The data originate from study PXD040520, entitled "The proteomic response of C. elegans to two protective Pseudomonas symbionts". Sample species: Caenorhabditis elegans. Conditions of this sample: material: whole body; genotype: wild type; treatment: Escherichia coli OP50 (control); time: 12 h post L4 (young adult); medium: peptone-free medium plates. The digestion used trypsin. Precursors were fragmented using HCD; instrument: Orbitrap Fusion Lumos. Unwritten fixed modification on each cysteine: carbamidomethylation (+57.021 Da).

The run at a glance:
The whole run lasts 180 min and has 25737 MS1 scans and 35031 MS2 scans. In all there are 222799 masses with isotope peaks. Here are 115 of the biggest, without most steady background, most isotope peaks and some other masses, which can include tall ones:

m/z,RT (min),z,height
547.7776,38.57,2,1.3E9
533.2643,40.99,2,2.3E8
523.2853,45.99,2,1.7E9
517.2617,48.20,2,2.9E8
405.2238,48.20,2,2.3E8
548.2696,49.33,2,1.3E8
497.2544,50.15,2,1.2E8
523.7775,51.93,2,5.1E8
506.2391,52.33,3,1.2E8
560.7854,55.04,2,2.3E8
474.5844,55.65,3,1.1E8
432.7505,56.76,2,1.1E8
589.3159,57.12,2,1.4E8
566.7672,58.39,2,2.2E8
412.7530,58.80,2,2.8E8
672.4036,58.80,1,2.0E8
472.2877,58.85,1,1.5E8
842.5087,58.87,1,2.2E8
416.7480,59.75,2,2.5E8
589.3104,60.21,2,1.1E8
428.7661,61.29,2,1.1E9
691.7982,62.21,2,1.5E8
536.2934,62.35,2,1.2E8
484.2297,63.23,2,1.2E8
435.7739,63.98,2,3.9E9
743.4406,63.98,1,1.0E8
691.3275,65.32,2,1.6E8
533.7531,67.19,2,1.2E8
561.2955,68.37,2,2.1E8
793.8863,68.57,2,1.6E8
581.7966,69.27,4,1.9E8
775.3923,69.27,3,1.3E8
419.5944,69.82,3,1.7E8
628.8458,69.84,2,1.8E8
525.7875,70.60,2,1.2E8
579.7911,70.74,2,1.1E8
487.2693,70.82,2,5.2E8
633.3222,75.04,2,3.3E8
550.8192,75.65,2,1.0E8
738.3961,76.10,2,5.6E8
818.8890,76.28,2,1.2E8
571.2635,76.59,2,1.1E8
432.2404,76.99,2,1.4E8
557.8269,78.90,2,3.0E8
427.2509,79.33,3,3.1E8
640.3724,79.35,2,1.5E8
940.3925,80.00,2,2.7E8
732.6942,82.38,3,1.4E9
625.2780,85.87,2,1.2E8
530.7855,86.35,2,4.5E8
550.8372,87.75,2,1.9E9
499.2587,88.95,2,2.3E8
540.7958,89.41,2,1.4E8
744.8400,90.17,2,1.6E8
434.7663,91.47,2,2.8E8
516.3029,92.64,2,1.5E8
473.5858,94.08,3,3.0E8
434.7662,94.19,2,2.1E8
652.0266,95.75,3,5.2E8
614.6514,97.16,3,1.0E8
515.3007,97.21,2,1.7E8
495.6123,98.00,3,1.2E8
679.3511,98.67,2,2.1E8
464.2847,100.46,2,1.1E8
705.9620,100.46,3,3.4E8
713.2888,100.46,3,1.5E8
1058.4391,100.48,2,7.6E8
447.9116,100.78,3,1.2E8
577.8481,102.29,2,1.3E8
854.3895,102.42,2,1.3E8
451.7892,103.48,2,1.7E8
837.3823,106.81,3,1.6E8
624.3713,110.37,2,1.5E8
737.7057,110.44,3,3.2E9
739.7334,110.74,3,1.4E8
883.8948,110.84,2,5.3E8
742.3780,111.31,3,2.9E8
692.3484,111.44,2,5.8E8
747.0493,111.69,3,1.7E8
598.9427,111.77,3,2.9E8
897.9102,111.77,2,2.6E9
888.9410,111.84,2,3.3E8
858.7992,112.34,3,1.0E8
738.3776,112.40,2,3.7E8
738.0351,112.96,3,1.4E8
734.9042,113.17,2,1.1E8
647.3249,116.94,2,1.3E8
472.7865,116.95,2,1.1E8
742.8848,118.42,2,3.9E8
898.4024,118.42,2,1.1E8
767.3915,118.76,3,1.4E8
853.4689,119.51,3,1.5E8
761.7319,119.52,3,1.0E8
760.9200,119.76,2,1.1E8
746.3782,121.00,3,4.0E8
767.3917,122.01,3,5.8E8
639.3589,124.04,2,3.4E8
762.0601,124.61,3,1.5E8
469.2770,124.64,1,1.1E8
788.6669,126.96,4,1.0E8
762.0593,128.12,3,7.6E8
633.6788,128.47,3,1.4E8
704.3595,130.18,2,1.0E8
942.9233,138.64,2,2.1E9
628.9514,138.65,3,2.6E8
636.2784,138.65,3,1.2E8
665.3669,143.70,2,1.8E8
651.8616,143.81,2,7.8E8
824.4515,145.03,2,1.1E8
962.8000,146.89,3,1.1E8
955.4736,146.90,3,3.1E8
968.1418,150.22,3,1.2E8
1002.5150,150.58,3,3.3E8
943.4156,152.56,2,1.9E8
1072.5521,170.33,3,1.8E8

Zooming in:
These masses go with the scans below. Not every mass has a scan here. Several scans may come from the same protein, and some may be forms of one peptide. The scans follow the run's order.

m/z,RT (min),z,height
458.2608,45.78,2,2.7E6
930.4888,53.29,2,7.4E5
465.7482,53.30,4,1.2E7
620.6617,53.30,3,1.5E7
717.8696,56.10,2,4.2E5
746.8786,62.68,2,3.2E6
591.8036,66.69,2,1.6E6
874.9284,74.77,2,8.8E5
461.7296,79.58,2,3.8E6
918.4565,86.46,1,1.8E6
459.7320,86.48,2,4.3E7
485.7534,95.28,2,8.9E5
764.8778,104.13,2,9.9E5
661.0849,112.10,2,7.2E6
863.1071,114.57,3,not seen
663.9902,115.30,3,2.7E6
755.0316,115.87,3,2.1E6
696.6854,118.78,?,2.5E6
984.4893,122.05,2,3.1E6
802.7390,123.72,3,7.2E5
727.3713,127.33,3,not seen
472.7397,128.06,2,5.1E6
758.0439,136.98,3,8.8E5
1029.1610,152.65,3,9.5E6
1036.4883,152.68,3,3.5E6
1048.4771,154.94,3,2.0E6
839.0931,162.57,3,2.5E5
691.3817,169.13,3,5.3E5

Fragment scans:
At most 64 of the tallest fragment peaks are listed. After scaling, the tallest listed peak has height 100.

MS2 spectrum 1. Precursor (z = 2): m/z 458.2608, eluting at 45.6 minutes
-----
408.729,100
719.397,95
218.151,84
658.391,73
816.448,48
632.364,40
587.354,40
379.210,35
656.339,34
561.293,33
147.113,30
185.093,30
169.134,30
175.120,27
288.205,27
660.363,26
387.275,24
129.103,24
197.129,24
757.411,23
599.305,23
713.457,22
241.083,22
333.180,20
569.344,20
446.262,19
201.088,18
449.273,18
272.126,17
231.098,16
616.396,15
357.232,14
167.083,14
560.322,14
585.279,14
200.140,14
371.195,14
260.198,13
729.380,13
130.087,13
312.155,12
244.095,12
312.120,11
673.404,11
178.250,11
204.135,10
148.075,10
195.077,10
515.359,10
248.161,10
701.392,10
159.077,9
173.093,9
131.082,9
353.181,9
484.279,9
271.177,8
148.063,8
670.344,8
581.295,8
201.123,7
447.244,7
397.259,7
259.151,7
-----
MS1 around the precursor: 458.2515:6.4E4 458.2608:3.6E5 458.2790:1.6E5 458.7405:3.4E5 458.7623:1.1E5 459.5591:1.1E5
Annotated peaks: y1 +K at 147.11 | y2 +A at 218.15 | y3 +D at 333.18 | y4 +I at 446.26 | y6 +SV at 632.36 | y7 +S at 719.40 | y8 +P at 816.45 | y8++ at 408.73 | b2 +VP at 197.13 | b4 +SS at 371.20 | y1-H2O at 129.10 | y1-NH3 at 130.09 | y2-H2O at 200.14 | y2-NH3 at 201.12 | y7-H2O at 701.39 | b4-H2O at 353.18 | a2 at 169.13 | internal PSS at 272.13 | internal PSSVI at 484.28 | internal PSSVID at 599.31
Top candidate: VPSSVIDAK
Conf.: very strong, 99%
Protein: Ribonuclease kappa (CELE_F49C12.12, Q20589)

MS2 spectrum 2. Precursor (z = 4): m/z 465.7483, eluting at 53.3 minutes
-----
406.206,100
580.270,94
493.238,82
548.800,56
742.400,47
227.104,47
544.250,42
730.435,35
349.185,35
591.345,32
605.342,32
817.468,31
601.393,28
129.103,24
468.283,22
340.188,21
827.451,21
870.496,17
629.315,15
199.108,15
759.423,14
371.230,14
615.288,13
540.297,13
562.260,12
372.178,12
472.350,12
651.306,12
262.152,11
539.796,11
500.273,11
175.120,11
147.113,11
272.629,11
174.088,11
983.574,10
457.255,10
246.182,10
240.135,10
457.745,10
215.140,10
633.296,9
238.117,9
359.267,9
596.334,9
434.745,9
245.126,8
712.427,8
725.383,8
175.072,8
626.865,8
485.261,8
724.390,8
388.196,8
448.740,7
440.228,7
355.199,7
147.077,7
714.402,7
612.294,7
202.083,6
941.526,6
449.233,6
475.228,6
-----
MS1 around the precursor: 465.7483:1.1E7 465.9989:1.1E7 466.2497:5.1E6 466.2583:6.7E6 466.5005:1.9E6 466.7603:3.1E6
Annotated peaks: y1 +R at 175.12 | y2 +S at 262.15 | y3 +S at 349.19 | y4 +G at 406.21 | y5 +S at 493.24 | y6 +S at 580.27 | y7 +A at 651.31 | b3 +KEI at 371.23 | b4 +E at 500.27 | b5 +E at 629.32 | b6 +L at 742.40 | b7 +K at 870.50 | b9++ +PE at 548.80 | b10++ +I at 605.34 | y2-NH3 at 245.13 | y4-H2O at 388.20 | y5-H2O at 475.23 | y5-H2O++ at 238.12 | y6-H2O at 562.26 | y7-H2O at 633.30 | b2-H2O at 240.14 | b5-NH3 at 612.29 | b6-H2O at 724.39 | b9-H2O++ at 539.80 | b10-H2O++ at 596.33 | a6 at 714.40 | internal SS-CO at 147.08 | internal SS at 175.07 | internal PE-CO at 199.11 | internal PE at 227.10 | internal PEI at 340.19 | internal KPE at 355.20 | internal EIE at 372.18 | internal ELKP at 468.28 | internal IEEL at 485.26 | b9-H2O++ iso1 at 540.30
Top candidate: KEIEELKPEIASSGSSR
Conf.: very strong, 99%
Protein: Small ribosomal subunit protein RACK1 (rack-1, Q21215)

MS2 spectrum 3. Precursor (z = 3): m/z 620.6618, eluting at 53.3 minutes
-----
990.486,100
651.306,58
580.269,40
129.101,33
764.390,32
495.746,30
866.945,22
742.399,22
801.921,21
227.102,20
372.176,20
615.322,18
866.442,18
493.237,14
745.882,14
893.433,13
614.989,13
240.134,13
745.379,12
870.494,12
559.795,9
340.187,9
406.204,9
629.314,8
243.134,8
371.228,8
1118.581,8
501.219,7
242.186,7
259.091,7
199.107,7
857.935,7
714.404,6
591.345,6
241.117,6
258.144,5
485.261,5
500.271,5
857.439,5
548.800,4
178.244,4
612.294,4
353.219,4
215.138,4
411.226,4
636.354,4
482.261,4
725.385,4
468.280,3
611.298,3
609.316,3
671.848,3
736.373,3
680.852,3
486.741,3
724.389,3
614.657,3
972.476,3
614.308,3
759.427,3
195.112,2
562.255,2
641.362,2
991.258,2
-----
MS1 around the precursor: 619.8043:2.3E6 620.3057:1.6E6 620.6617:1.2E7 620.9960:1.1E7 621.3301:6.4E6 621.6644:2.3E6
The same neutral mass as scan 2, in a different charge state and at about the same time. Shared peaks include scan 2's b5, b6, b7, b9++, y4, y5, y6 and y7.
Annotated peaks: y4 at 406.20 | y5 +S at 493.24 | y6 +S at 580.27 | y7 +A at 651.31 | y8 +I at 764.39 | y9 +E at 893.43 | y10 +P at 990.49 | y10++ at 495.75 | y11 +K at 1118.58 | y11++ at 559.80 | y13++ +EL at 680.85 | y14++ +E at 745.38 | y15++ +I at 801.92 | y16++ +E at 866.44 | b2 +KE at 258.14 | b3 +I at 371.23 | b4 +E at 500.27 | b5 +E at 629.31 | b6 +L at 742.40 | b7 +K at 870.49 | b9++ +PE at 548.80 | y6-H2O at 562.26 | y10-H2O at 972.48 | y10-H2O++ at 486.74 | y13-H2O++ at 671.85 | y14-H2O++ at 736.37 | y16-H2O++ at 857.44 | y16-NH3++ at 857.94 | b2-H2O at 240.13 | b2-NH3 at 241.12 | b3-H2O at 353.22 | b4-H2O at 482.26 | b5-H2O at 611.30 | b6-H2O at 724.39 | a6 at 714.40 | prec-H2O+++ at 614.66 | prec-NH3+++ at 614.99 | internal PE-CO at 199.11 | internal EI-CO at 215.14 | internal PE at 227.10 | internal LK at 242.19 | internal EI at 243.13 | internal EE at 259.09 | internal PEI at 340.19 | internal EIE at 372.18 | internal PEIA at 411.23 | internal ELKP at 468.28 | internal IEEL at 485.26 | internal EIEE at 501.22 | prec-NH3+++ iso1 at 615.32 | y14++ iso1 at 745.88 | y16++ iso1 at 866.95
Top candidate: KEIEELKPEIASSGSSR
Conf.: very strong, 99%
Protein: Small ribosomal subunit protein RACK1 (rack-1, Q21215)

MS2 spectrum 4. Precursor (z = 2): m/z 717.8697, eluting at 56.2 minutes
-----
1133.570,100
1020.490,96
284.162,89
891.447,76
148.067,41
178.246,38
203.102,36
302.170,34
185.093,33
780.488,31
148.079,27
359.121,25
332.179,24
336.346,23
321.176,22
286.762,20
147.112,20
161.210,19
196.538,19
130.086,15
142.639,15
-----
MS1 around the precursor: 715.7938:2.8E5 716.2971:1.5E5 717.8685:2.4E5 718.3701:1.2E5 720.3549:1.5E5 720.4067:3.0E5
Annotated peaks: y1 +K at 147.11 | y8 at 891.45 | y9 +E at 1020.49 | y10 +I at 1133.57 | b2 +TT at 203.10 | b3 +V at 302.17 | y1-NH3 at 130.09 | b2-H2O at 185.09 | b3-H2O at 284.16
Top candidate: TTVIETEQASEVK
Conf.: strong, 90%
Protein: Copine family protein 2 (cpna-2, Q09221)

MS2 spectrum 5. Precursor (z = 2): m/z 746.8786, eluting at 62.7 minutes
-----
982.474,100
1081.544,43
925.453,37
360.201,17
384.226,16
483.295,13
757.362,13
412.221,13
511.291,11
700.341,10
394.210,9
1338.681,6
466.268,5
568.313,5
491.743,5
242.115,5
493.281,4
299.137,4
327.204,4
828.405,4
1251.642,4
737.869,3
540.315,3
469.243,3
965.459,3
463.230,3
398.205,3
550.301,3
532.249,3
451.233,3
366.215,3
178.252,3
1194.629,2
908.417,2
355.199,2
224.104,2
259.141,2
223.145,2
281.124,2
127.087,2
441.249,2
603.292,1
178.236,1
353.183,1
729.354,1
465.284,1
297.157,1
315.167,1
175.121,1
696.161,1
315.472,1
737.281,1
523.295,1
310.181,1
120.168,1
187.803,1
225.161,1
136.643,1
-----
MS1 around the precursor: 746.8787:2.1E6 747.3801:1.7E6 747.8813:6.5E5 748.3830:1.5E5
Annotated peaks: y1 +R at 175.12 | y3 +QG at 360.20 | y5 +GD at 532.25 | y6 +A at 603.29 | y7 +P at 700.34 | y8 +G at 757.36 | y9 +A at 828.41 | y10 +P at 925.45 | y10++ at 463.23 | y11 +G at 982.47 | y11++ at 491.74 | y12 +V at 1081.54 | y13 +L at 1194.63 | y14 +G at 1251.64 | y15 +S at 1338.68 | b3 +GPS at 242.12 | b4 +G at 299.14 | b5 +L at 412.22 | b6 +V at 511.29 | b7 +G at 568.31 | y10-NH3 at 908.42 | b3-H2O at 224.10 | b4-H2O at 281.12 | b5-H2O at 394.21 | b6-H2O at 493.28 | b7-H2O at 550.30 | a2 at 127.09 | a5 at 384.23 | a6 at 483.30 | a7 at 540.32 | internal AGPA at 297.16 | internal GLVG at 327.20 | internal PSGL at 355.20 | internal PAGPAG at 451.23
Top candidate: GPSGLVGPAGPAGDQGR
Conf.: very strong, 99%
Protein: Cuticle collagen 8 (col-8, P18833)

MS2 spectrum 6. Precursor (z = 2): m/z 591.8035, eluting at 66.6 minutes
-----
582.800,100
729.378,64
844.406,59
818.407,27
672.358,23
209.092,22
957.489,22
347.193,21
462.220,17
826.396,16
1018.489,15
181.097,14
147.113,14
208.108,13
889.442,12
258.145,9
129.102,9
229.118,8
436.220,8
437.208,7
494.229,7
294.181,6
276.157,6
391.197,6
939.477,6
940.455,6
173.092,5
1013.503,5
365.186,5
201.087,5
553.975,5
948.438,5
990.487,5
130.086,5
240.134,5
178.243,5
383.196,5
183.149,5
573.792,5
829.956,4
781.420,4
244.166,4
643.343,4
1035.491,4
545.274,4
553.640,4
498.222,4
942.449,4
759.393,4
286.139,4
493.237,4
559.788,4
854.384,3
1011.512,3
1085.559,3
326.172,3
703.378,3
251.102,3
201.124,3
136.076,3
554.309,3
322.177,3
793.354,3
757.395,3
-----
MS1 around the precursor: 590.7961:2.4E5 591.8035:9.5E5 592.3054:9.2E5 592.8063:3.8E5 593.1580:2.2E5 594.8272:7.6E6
Annotated peaks: y1 +K at 147.11 | y2 +E at 276.16 | y3 +A at 347.19 | y4 +D at 462.22 | y6 +PL at 672.36 | y7 +G at 729.38 | y8 +D at 844.41 | y9 +I at 957.49 | y1-H2O at 129.10 | y1-NH3 at 130.09 | y2-H2O at 258.15 | y8-H2O at 826.40 | y9-H2O at 939.48 | y9-NH3 at 940.46 | b2-H2O at 208.11 | b2-NH3 at 209.09 | b3-NH3 at 322.18 | b4-H2O at 436.22 | b4-NH3 at 437.21 | b5-H2O at 493.24 | b5-NH3 at 494.23 | b7-H2O at 703.38 | b8-H2O at 818.41 | b9-H2O at 889.44 | b10-H2O at 1018.49 | prec-H2O++ at 582.80 | internal AE-CO at 173.09 | internal AE at 201.09 | internal ID-CO at 201.12 | internal ID at 229.12 | internal IDG at 286.14 | internal PID at 326.17 | internal PIDG at 383.20
Top candidate: QPIDGPLDAEK
Conf.: very strong, 99%
Protein: Major facilitator superfamily (MFS) profile domain-containing protein (mct-2, Q9UAT3)

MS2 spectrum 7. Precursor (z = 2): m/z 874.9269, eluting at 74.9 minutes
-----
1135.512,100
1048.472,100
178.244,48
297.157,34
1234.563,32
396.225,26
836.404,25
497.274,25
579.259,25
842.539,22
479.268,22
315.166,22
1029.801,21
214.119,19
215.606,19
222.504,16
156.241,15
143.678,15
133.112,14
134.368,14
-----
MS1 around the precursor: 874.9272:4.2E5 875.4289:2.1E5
Annotated peaks: y6 at 579.26 | y9 +GSL at 836.40 | y11 +PD at 1048.47 | y12 +S at 1135.51 | y13 +V at 1234.56 | b2 +VN at 214.12 | b3 +T at 315.17 | b3-H2O at 297.16 | b4-H2O at 396.23 | b5-H2O at 497.27
Top candidate: VNTVTVSPDGSLCASGGK
Conf.: strong, 90%
Protein: Small ribosomal subunit protein RACK1 (rack-1, Q21215)

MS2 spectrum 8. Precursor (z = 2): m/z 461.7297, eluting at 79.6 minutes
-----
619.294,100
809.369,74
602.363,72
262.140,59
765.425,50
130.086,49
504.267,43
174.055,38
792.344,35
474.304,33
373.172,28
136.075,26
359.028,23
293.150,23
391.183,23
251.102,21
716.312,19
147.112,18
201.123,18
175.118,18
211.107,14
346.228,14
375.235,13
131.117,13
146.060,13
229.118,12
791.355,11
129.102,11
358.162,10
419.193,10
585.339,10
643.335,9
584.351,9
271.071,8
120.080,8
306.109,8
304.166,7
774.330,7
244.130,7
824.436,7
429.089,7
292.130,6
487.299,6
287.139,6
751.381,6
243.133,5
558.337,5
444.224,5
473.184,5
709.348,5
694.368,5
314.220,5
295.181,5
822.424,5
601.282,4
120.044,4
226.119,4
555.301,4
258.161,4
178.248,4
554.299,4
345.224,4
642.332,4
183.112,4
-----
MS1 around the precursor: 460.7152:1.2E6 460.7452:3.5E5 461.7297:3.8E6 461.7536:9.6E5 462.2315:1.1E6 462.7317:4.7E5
Annotated peaks: y1 +K at 147.11 | y2 +D at 262.14 | y3 +E at 391.18 | y4 +L at 504.27 | y5 +D at 619.29 | y6 +W(+3.99) at 809.37 | b2 +IW(+3.99) at 304.17 | b3 +D at 419.19 | y1-H2O at 129.10 | y1-NH3 at 130.09 | y2-H2O at 244.13 | y3-H2O at 373.17 | y5-H2O at 601.28 | y6-H2O at 791.36 | y6-NH3 at 792.34 | internal DL-CO at 201.12 | internal DL at 229.12 | internal LE at 243.13 | internal W(+3.99)D at 306.11 | internal DLE at 358.16
Top candidate: IW(+3.99)DLEDK
Conf.: strong, 90%
Protein: Small ribosomal subunit protein RACK1 (rack-1, Q21215)

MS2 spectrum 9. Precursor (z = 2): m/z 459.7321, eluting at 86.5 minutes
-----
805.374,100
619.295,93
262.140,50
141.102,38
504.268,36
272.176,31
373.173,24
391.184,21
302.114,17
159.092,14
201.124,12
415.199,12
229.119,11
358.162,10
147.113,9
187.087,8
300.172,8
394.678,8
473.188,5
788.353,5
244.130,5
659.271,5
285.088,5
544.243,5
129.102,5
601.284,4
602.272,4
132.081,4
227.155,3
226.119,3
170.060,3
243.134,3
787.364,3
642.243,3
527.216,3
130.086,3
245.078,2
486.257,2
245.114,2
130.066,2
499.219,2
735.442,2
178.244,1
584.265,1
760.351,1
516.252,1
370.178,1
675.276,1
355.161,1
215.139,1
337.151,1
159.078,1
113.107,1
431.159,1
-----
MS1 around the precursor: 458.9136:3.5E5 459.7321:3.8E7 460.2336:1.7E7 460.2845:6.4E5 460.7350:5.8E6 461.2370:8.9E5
Compared with scan 8, the neutral mass is about 4.00 Da lighter. Shared peaks include that scan's y1, y2, y3, y4 and y5. Shifted by that mass: that scan's b2 to 300.17, b3 to 415.20, y6 to 805.37.
Annotated peaks: y1 +K at 147.11 | y2 +D at 262.14 | y3 +E at 391.18 | y4 +L at 504.27 | y5 +D at 619.30 | y6 +W at 805.37 | b2 +IW at 300.17 | b3 +D at 415.20 | y1-H2O at 129.10 | y1-NH3 at 130.09 | y2-H2O at 244.13 | y2-NH3 at 245.11 | y3-H2O at 373.17 | y4-H2O at 486.26 | y5-H2O at 601.28 | y5-NH3 at 602.27 | y6-H2O at 787.36 | y6-NH3 at 788.35 | y6-NH3++ at 394.68 | a2 at 272.18 | internal DL-CO at 201.12 | internal LE-CO at 215.14 | internal DL at 229.12 | internal LE at 243.13 | internal ED at 245.08 | internal WD at 302.11 | internal DLE at 358.16 | internal DLED at 473.19 | internal WDLE at 544.24 | immonium W at 159.09
Top candidate: IWDLEDK
Conf.: very strong, 99%
Protein: Small ribosomal subunit protein RACK1 (rack-1, Q21215)

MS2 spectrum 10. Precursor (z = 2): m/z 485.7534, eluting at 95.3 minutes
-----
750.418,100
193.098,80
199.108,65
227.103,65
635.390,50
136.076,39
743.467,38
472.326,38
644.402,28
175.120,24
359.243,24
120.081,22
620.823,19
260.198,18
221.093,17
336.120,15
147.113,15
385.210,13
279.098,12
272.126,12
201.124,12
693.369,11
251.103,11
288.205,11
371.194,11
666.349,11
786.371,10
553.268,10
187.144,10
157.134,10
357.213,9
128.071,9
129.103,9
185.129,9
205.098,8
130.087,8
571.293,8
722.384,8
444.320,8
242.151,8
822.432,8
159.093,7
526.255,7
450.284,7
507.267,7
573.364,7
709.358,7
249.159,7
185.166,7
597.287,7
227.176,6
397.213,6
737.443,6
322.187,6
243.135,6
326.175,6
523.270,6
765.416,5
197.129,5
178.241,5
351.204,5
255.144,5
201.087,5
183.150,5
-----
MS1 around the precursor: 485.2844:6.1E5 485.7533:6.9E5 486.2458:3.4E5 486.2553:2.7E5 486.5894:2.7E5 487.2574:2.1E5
Annotated peaks: y1 +R at 175.12 | y2 +L at 288.21 | y3 +A at 359.24 | y4 +L at 472.33 | y5 +Y at 635.39 | y6 +D at 750.42 | b2 +GY at 221.09 | b3 +D at 336.12 | a2 at 193.10 | immonium Y at 136.08
Top candidate: GYDYLALR
Conf.: very strong, 99%
Protein: Serine/threonine-protein kinase RIO2 (riok-2, Q95Q34)

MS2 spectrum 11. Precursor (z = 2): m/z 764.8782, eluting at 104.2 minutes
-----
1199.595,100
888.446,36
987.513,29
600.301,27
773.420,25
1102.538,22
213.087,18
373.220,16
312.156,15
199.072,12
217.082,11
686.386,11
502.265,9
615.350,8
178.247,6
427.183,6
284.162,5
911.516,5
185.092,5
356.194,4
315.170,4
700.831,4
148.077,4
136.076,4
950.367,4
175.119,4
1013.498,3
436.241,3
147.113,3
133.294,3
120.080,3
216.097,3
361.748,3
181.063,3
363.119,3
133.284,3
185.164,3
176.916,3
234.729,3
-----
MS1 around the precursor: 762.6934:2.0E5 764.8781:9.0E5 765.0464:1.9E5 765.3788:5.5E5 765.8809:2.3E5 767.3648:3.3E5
Annotated peaks: y1 +R at 175.12 | y3 +PT at 373.22 | y4 +E at 502.27 | y5 +L at 615.35 | y6 +A at 686.39 | y7 +S at 773.42 | y8 +D at 888.45 | y9 +V at 987.51 | y10 +D at 1102.54 | y11 +P at 1199.60 | y11++ at 600.30 | b2 +ES at 217.08 | y3-NH3 at 356.19 | b2-H2O at 199.07 | b3-H2O at 312.16 | internal PD-CO at 185.09 | internal PD at 213.09 | internal PDVD at 427.18
Top candidate: ESIPDVDSALEPTR
Conf.: very strong, 99%
Protein: Dynein light intermediate chain (dli-1, G5ED34)

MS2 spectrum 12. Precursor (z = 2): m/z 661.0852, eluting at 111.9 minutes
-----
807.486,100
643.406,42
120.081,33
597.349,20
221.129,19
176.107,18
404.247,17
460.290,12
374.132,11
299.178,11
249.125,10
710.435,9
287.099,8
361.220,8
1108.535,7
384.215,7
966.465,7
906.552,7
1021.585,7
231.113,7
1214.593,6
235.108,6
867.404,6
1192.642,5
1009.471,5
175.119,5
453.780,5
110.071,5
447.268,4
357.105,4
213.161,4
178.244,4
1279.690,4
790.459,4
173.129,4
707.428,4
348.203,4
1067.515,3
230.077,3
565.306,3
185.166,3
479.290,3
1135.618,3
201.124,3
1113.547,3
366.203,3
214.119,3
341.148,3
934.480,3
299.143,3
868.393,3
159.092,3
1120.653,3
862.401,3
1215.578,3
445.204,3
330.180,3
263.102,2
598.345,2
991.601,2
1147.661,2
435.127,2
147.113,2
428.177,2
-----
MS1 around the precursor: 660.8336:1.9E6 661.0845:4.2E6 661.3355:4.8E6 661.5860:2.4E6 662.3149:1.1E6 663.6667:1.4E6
Annotated peaks: no ion series assigned
Top candidate: not identified
Some peaks fit a peptide that may have been co-isolated: FTVNLHTNTADFSGNDVPLHVSVR [z=4] - y1 at 175.12 | b2 at 249.13 | y3 at 361.22 | y4 at 460.29 | y5 at 597.35 | y6 at 710.44 | y7 at 807.49 | y8 at 906.55 | y9 at 1021.59 | y10 at 1135.62 | y11 at 1192.64

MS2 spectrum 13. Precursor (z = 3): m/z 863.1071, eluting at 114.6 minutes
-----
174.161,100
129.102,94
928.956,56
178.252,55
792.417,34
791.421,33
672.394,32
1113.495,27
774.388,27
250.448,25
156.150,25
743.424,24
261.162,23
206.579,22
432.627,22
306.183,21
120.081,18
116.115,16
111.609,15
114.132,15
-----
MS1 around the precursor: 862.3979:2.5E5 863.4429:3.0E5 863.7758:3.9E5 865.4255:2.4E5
Annotated peaks: no ion series assigned
Top candidate: none found

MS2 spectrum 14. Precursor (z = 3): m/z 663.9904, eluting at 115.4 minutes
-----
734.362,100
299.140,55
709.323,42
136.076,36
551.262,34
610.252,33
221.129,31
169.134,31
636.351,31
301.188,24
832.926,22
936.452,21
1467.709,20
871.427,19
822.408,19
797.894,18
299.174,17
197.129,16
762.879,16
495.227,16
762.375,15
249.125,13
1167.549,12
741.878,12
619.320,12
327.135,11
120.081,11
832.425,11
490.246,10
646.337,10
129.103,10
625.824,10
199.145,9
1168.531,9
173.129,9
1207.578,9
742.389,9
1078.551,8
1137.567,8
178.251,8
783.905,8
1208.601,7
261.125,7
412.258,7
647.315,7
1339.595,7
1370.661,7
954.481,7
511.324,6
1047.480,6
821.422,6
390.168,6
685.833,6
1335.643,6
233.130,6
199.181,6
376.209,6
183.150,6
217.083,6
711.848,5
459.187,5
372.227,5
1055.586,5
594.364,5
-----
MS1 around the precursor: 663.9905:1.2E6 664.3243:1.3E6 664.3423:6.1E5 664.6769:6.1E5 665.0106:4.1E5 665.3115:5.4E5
Annotated peaks: y10 at 1137.57 | y11++ +I at 625.82 | y13++ +GD at 711.85 | y14++ +T at 762.38 | y15++ +A at 797.89 | y16++ +F at 871.43 | b2 +TF at 249.13 | y1-H2O at 129.10 | y17-NH3++ at 936.45 | b11-H2O at 1168.53 | a2 at 221.13 | immonium F at 120.08 | y14++ iso1 at 762.88
Top candidate: TFFATGDIGEFREDGSLK
Conf.: strong, 90%
Protein: long-chain-fatty-acid--CoA ligase (acs-17, A0A4V0ING4)

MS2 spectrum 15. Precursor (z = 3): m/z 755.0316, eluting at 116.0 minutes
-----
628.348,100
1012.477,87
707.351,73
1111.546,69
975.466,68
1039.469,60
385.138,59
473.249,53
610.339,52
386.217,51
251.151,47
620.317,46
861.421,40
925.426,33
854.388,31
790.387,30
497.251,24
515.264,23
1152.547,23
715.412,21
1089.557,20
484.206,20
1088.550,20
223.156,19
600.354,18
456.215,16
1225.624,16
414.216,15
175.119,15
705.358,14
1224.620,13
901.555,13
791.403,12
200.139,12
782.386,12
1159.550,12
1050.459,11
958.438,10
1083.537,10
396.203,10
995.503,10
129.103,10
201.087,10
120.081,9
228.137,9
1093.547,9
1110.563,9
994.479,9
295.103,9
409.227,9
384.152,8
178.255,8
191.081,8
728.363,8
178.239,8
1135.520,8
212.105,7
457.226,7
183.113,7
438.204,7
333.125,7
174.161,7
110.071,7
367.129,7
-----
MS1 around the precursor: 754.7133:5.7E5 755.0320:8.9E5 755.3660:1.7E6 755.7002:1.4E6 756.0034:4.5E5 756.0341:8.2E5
Annotated peaks: y1 +R at 175.12 | y3 +PN at 386.22 | y4 +S at 473.25 | y5 +F at 620.32 | y6 +S at 707.35 | y7 +M(+15.99) at 854.39 | y8 +A at 925.43 | y9 +N at 1039.47 | y10 +I at 1152.55 | b2 +HL at 251.15 | b3 +Y at 414.22 | b4 +T at 515.26 | b5 +L at 628.35 | b9 at 1012.48 | b10 +V at 1111.55 | b11 +I at 1224.62 | b13++ +NA at 705.36 | y7-CH4SO at 790.39 | y8-CH4SO at 861.42 | y9-CH4SO at 975.47 | y10-CH4SO at 1088.55 | y10-NH3 at 1135.52 | b3-H2O at 396.20 | b4-H2O at 497.25 | b5-H2O at 610.34 | a2 at 223.16 | a5 at 600.35 | internal IN-CO at 200.14 | internal PN at 212.11 | internal IN at 228.14 | internal NAM(+15.99) at 333.13 | internal PGN(+0.98)D at 385.14 | internal PGN(+0.98)DV at 484.21 | immonium H at 110.07 | immonium F at 120.08 | y10-CH4SO iso1 at 1089.56 | b11 iso1 at 1225.62
Top candidate: HLYTLPGN(+0.98)DVINAM(+15.99)SFSPNR
Conf.: strong, 95%
Protein: Small ribosomal subunit protein RACK1 (rack-1, Q21215)

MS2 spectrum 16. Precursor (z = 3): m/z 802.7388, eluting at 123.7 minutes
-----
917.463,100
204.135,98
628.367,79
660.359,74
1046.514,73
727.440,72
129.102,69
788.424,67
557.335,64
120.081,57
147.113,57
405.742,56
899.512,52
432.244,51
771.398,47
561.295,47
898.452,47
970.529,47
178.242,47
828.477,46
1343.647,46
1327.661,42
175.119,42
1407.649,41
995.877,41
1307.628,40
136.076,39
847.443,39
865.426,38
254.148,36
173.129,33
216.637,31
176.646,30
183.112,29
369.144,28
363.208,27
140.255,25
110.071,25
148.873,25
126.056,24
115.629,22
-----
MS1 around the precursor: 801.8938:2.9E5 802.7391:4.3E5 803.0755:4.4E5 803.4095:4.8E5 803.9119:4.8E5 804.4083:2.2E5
Annotated peaks: y1 +K at 147.11 | y2 +G at 204.14 | y4 +EV at 432.24 | y5 +E at 561.30 | y6 +V at 660.36 | y7 +Q at 788.42 | y8 +E at 917.46 | y9 +E at 1046.51 | y11 +NF at 1307.63 | b5 at 557.34 | b6 +A at 628.37 | b7 +V at 727.44 | b8 +T at 828.48 | b9 +A at 899.51 | y1-H2O at 129.10 | y7-NH3 at 771.40 | b8-H2O++ at 405.74 | b16-NH3++ at 865.43 | immonium F at 120.08
Top candidate: KEVTVAVTAAENFEEQVEEVGK
Conf.: very strong, 99%
Protein: Major facilitator superfamily (MFS) profile domain-containing protein (mct-2, Q9UAT3)

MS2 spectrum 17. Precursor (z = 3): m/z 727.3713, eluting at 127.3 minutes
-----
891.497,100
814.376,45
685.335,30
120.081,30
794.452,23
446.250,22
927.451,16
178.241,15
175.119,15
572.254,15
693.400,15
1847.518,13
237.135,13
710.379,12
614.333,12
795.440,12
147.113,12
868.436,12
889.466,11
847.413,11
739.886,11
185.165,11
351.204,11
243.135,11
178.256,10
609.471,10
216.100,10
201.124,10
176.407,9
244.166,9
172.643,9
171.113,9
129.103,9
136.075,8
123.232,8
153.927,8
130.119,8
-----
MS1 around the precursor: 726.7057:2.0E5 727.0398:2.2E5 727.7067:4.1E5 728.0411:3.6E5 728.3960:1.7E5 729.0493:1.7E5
Annotated peaks: y1 +K at 147.11 | y3 +GF at 351.20 | y7 at 693.40 | y8 +T at 794.45 | y9 +P at 891.50 | y9++ at 446.25 | b2 +VH at 237.14 | b5 +DGY at 572.25 | b6 +I at 685.34 | b7 +E at 814.38 | b8 +L at 927.45 | y1-H2O at 129.10 | y14-NH3++ at 739.89 | internal TN at 216.10 | internal IE at 243.14 | immonium F at 120.08 | immonium Y at 136.08
Top candidate: VHDGYIELTNFPTGSVVGFK
Conf.: very strong, 99%
Protein: Glycogen debranching enzyme (agl-1, O62334)

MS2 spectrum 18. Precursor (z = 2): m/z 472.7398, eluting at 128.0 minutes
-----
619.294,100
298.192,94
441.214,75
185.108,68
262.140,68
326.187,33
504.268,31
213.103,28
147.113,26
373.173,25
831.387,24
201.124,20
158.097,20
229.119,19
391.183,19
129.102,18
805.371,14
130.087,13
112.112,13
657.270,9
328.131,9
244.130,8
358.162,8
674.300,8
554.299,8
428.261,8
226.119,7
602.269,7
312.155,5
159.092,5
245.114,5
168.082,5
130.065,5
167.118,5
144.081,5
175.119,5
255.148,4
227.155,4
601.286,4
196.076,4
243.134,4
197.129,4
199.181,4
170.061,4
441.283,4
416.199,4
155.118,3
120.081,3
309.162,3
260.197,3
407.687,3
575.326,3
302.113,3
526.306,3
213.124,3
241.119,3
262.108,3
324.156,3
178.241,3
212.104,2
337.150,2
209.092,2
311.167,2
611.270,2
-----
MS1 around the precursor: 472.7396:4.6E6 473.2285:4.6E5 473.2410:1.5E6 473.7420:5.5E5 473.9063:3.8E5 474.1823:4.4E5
Against scan 9, the neutral mass is about 26.02 Da heavier. The peaks in common include scan 9's y1, y2, y3, y4, y5 and y6. Moved by the same mass: that scan's b2 to 326.19, b3 to 441.21.
Annotated peaks: y1 +K at 147.11 | y2 +D at 262.14 | y3 +E at 391.18 | y4 +L at 504.27 | y5 +D at 619.29 | y6 +W at 805.37 | b2 +(+26.02)-IW at 326.19 | b3 +D at 441.21 | b4 +L at 554.30 | y1-H2O at 129.10 | y1-NH3 at 130.09 | y2-H2O at 244.13 | y2-NH3 at 245.11 | y3-H2O at 373.17 | y5-H2O at 601.29 | y5-NH3 at 602.27 | a1 at 112.11 | a2 at 298.19 | a4 at 526.31 | internal DL-CO at 201.12 | internal DL at 229.12 | internal LE at 243.13 | internal WD at 302.11 | internal DLE at 358.16 | immonium W at 159.09
Top candidate: (+26.02)-IWDLEDK
Conf.: strong, 85%
Other possibilities: other, very weak, 15%
Protein: Small ribosomal subunit protein RACK1 (rack-1, Q21215)

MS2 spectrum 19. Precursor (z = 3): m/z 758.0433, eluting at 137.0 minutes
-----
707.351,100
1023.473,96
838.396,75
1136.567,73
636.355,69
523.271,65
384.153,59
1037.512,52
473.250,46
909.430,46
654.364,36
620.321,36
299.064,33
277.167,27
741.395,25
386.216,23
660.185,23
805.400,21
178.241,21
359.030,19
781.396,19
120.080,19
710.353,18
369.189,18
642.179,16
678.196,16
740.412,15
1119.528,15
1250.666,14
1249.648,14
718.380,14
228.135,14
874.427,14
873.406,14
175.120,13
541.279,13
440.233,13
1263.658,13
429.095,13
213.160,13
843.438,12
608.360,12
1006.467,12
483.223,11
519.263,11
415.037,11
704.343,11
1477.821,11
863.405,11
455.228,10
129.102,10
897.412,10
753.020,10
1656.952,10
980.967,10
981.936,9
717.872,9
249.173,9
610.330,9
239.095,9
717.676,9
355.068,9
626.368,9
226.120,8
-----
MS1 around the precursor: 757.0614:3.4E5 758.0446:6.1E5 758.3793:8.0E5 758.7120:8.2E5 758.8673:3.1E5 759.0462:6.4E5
Compared with scan 15, this peptide measures about 9.04 Da heavier. Recurring here: scan 15's y1, y3, y4, y5 and y6.
Annotated peaks: y1 +R at 175.12 | y3 +PN at 386.22 | y4 +S at 473.25 | y5 +F at 620.32 | y6 +S at 707.35 | y7 +M at 838.40 | y8 +A at 909.43 | y9 +N at 1023.47 | b2 +(+26.02)-HL at 277.17 | b3 +Y at 440.23 | b4 +T at 541.28 | b5 +L at 654.36 | b9 at 1037.51 | b9++ at 519.26 | b13++ at 717.87 | y3-NH3 at 369.19 | y10-NH3 at 1119.53 | b4-H2O at 523.27 | b5-H2O at 636.36 | a2 at 249.17 | a5 at 626.37 | prec++ at 1136.57 | internal VI at 213.16 | internal IN at 228.14 | internal PGND at 384.15 | internal PGNDV at 483.22 | immonium F at 120.08 | b13++ iso1 at 718.38
Top candidate: (+26.02)-HLYTLPGNDVINAMSFSPNR
Conf.: strong, 85%
Other possibilities: other, very weak, 15%
Protein: Small ribosomal subunit protein RACK1 (rack-1, Q21215)

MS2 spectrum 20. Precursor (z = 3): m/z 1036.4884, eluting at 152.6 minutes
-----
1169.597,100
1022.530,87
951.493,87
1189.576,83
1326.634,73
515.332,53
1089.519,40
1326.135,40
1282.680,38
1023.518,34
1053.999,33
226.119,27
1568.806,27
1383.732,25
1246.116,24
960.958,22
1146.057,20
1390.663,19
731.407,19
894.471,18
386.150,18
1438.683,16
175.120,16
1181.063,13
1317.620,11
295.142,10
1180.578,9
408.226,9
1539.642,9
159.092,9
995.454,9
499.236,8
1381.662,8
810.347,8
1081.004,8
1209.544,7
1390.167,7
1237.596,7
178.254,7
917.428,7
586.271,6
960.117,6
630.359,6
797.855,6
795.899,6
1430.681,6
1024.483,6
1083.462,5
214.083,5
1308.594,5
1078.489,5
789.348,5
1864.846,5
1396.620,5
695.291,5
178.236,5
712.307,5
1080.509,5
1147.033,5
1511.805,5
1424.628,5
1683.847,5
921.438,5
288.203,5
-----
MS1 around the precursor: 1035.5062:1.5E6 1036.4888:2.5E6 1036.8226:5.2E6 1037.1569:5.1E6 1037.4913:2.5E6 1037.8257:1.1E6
Annotated peaks: no ion series assigned
Top candidate: no confident match

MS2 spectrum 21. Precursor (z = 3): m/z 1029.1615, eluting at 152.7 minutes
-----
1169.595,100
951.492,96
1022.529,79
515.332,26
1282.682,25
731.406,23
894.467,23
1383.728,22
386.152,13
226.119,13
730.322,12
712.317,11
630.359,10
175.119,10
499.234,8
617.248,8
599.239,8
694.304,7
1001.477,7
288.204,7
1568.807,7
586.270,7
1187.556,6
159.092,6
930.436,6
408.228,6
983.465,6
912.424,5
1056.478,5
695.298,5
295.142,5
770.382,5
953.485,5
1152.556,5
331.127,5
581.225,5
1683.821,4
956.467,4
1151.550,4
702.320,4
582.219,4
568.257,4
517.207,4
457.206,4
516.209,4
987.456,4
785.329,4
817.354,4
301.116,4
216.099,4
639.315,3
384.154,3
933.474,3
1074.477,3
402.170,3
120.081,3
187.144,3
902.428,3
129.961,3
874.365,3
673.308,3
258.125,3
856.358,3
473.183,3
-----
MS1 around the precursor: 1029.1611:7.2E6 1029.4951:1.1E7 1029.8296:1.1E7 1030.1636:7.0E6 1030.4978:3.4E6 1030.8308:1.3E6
Annotated peaks: y1 +R at 175.12 | y2 +I at 288.20 | y4 +NI at 515.33 | y5 +D at 630.36 | y6 +T at 731.41 | y7 +Y at 894.47 | y8 +G at 951.49 | y9 +A at 1022.53 | y10 +F at 1169.60 | y11 +L at 1282.68 | y12 +T at 1383.73 | y14 +GQ at 1568.81 | y15 +D at 1683.82 | b5 at 457.21 | b7 +CI at 730.32 | b8 +S at 817.35 | b9 +L at 930.44 | b10 +A at 1001.48 | b11 +W at 1187.56 | y8-H2O at 933.47 | b7-H2O at 712.32 | b9-H2O at 912.42 | b10-H2O at 983.47 | internal SQ at 216.10 | internal PQ at 226.12 | internal AW at 258.13 | internal QDG at 301.12 | internal SQD at 331.13 | internal PQC at 386.15 | internal SPQC at 473.18 | internal PQCI at 499.23 | internal WSQD at 517.21 | internal PQCIS at 586.27 | immonium F at 120.08 | immonium W at 159.09
Top candidate: GSSPQCISLAWSQDGQTLFAGYTDNIIR
Conf.: very strong, 99%
Protein: Small ribosomal subunit protein RACK1 (rack-1, Q21215)

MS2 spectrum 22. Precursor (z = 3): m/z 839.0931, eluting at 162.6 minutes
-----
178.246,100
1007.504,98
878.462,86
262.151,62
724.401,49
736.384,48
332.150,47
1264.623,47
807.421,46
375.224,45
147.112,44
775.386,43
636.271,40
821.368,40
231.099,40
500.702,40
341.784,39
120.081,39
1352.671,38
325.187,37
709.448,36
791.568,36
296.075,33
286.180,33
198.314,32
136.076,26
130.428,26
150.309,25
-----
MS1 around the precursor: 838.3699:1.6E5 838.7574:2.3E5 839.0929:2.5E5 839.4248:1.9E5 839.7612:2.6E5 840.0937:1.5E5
Annotated peaks: y1 +K at 147.11 | y3 +LD at 375.22 | y6 +DFV at 736.38 | y7 +A at 807.42 | y8 +A at 878.46 | y9 +E at 1007.50 | y12 +GSI at 1264.62 | b2 +TE at 231.10 | b3 +T at 332.15 | immonium F at 120.08
Top candidate: TETLAALTNFTSGSIEAADFVLDK with an M+1 precursor
Conf.: strong, 90%
Protein: Protein HGH1 homolog (CELE_Y54H5A.2, Q9BL64)

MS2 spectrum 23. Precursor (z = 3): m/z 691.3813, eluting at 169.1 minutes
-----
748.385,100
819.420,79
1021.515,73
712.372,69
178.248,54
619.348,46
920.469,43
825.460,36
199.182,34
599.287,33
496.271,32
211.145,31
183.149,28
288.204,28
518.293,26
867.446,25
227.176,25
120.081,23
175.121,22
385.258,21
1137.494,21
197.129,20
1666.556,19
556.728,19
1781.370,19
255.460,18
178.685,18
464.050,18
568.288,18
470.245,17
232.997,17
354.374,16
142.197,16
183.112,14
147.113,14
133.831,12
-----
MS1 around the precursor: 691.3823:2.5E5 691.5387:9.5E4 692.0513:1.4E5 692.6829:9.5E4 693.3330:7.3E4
Annotated peaks: y1 +R at 175.12 | y2 +I at 288.20 | y4 +TE at 518.29 | y5 +T at 619.35 | y6 +E at 748.39 | y7 +A at 819.42 | y8 +T at 920.47 | y9 +T at 1021.52 | b2 +LL at 227.18 | b7 at 825.46 | a2 at 199.18 | internal LP-CO at 183.15 | internal LP at 211.15 | internal PIVC at 470.25 | internal PIVCE at 599.29 | internal PIVCEL at 712.37
Top candidate: LLPIVCELLTTAETTEIR
Conf.: very strong, 99%
Protein: Protein HGH1 homolog (CELE_Y54H5A.2, Q9BL64)

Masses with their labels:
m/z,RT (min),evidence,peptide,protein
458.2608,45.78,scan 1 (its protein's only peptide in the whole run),VPSSVIDAK,Ribonuclease kappa (Q20589) (rests on one peptide)
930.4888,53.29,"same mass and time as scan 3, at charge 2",KEIEELKPEIASSGSSR,rack-1
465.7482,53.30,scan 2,KEIEELKPEIASSGSSR,rack-1
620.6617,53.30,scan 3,KEIEELKPEIASSGSSR,rack-1
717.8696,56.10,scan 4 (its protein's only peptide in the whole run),TTVIETEQASEVK,cpna-2 (rests on one peptide)
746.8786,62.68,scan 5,GPSGLVGPAGPAGDQGR,col-8
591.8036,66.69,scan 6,QPIDGPLDAEK,mct-2
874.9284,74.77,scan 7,VNTVTVSPDGSLCASGGK,rack-1
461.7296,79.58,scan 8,IW(+3.99)DLEDK,rack-1
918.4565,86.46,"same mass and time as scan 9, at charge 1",IWDLEDK,rack-1
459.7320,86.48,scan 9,IWDLEDK,rack-1
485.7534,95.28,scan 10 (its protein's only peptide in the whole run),GYDYLALR,riok-2 (rests on one peptide)
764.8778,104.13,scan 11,ESIPDVDSALEPTR,dli-1
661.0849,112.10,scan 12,no label,-
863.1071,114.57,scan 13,no label,-
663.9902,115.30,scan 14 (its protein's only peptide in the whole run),TFFATGDIGEFREDGSLK,acs-17 (rests on one peptide)
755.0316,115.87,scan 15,HLYTLPGN(+0.98)DVINAM(+15.99)SFSPNR,rack-1
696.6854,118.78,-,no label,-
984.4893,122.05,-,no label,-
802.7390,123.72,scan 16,KEVTVAVTAAENFEEQVEEVGK,mct-2
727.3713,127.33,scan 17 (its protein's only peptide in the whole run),VHDGYIELTNFPTGSVVGFK,agl-1 (rests on one peptide)
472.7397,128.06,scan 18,(+26.02)-IWDLEDK,rack-1
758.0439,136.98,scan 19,(+26.02)-HLYTLPGNDVINAMSFSPNR,rack-1
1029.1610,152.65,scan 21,GSSPQCISLAWSQDGQTLFAGYTDNIIR,rack-1
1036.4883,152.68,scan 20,no label,-
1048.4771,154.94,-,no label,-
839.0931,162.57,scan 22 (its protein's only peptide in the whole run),TETLAALTNFTSGSIEAADFVLDK with an M+1 precursor,Protein HGH1 homolog (Q9BL64) (rests on one peptide)
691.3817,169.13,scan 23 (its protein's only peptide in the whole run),LLPIVCELLTTAETTEIR,Protein HGH1 homolog (Q9BL64) (rests on one peptide)

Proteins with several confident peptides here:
- Scans 2, 3, 7, 8, 9, 15, 18, 19 and 21: 5 peptides of Small ribosomal subunit protein RACK1 (rack-1, Q21215). These scans cover residues 201-218, 232-251 and 264-315 of its 325 residues.
- Scans 6 and 16: 2 peptides of Major facilitator superfamily (MFS) profile domain-containing protein (mct-2, Q9UAT3). These scans cover residues 4-36 of its 544 residues.
- Scans 22 and 23: 2 peptides of Protein HGH1 homolog (CELE_Y54H5A.2, Q9BL64). These scans cover residues 69-92 and 196-213 of its 375 residues.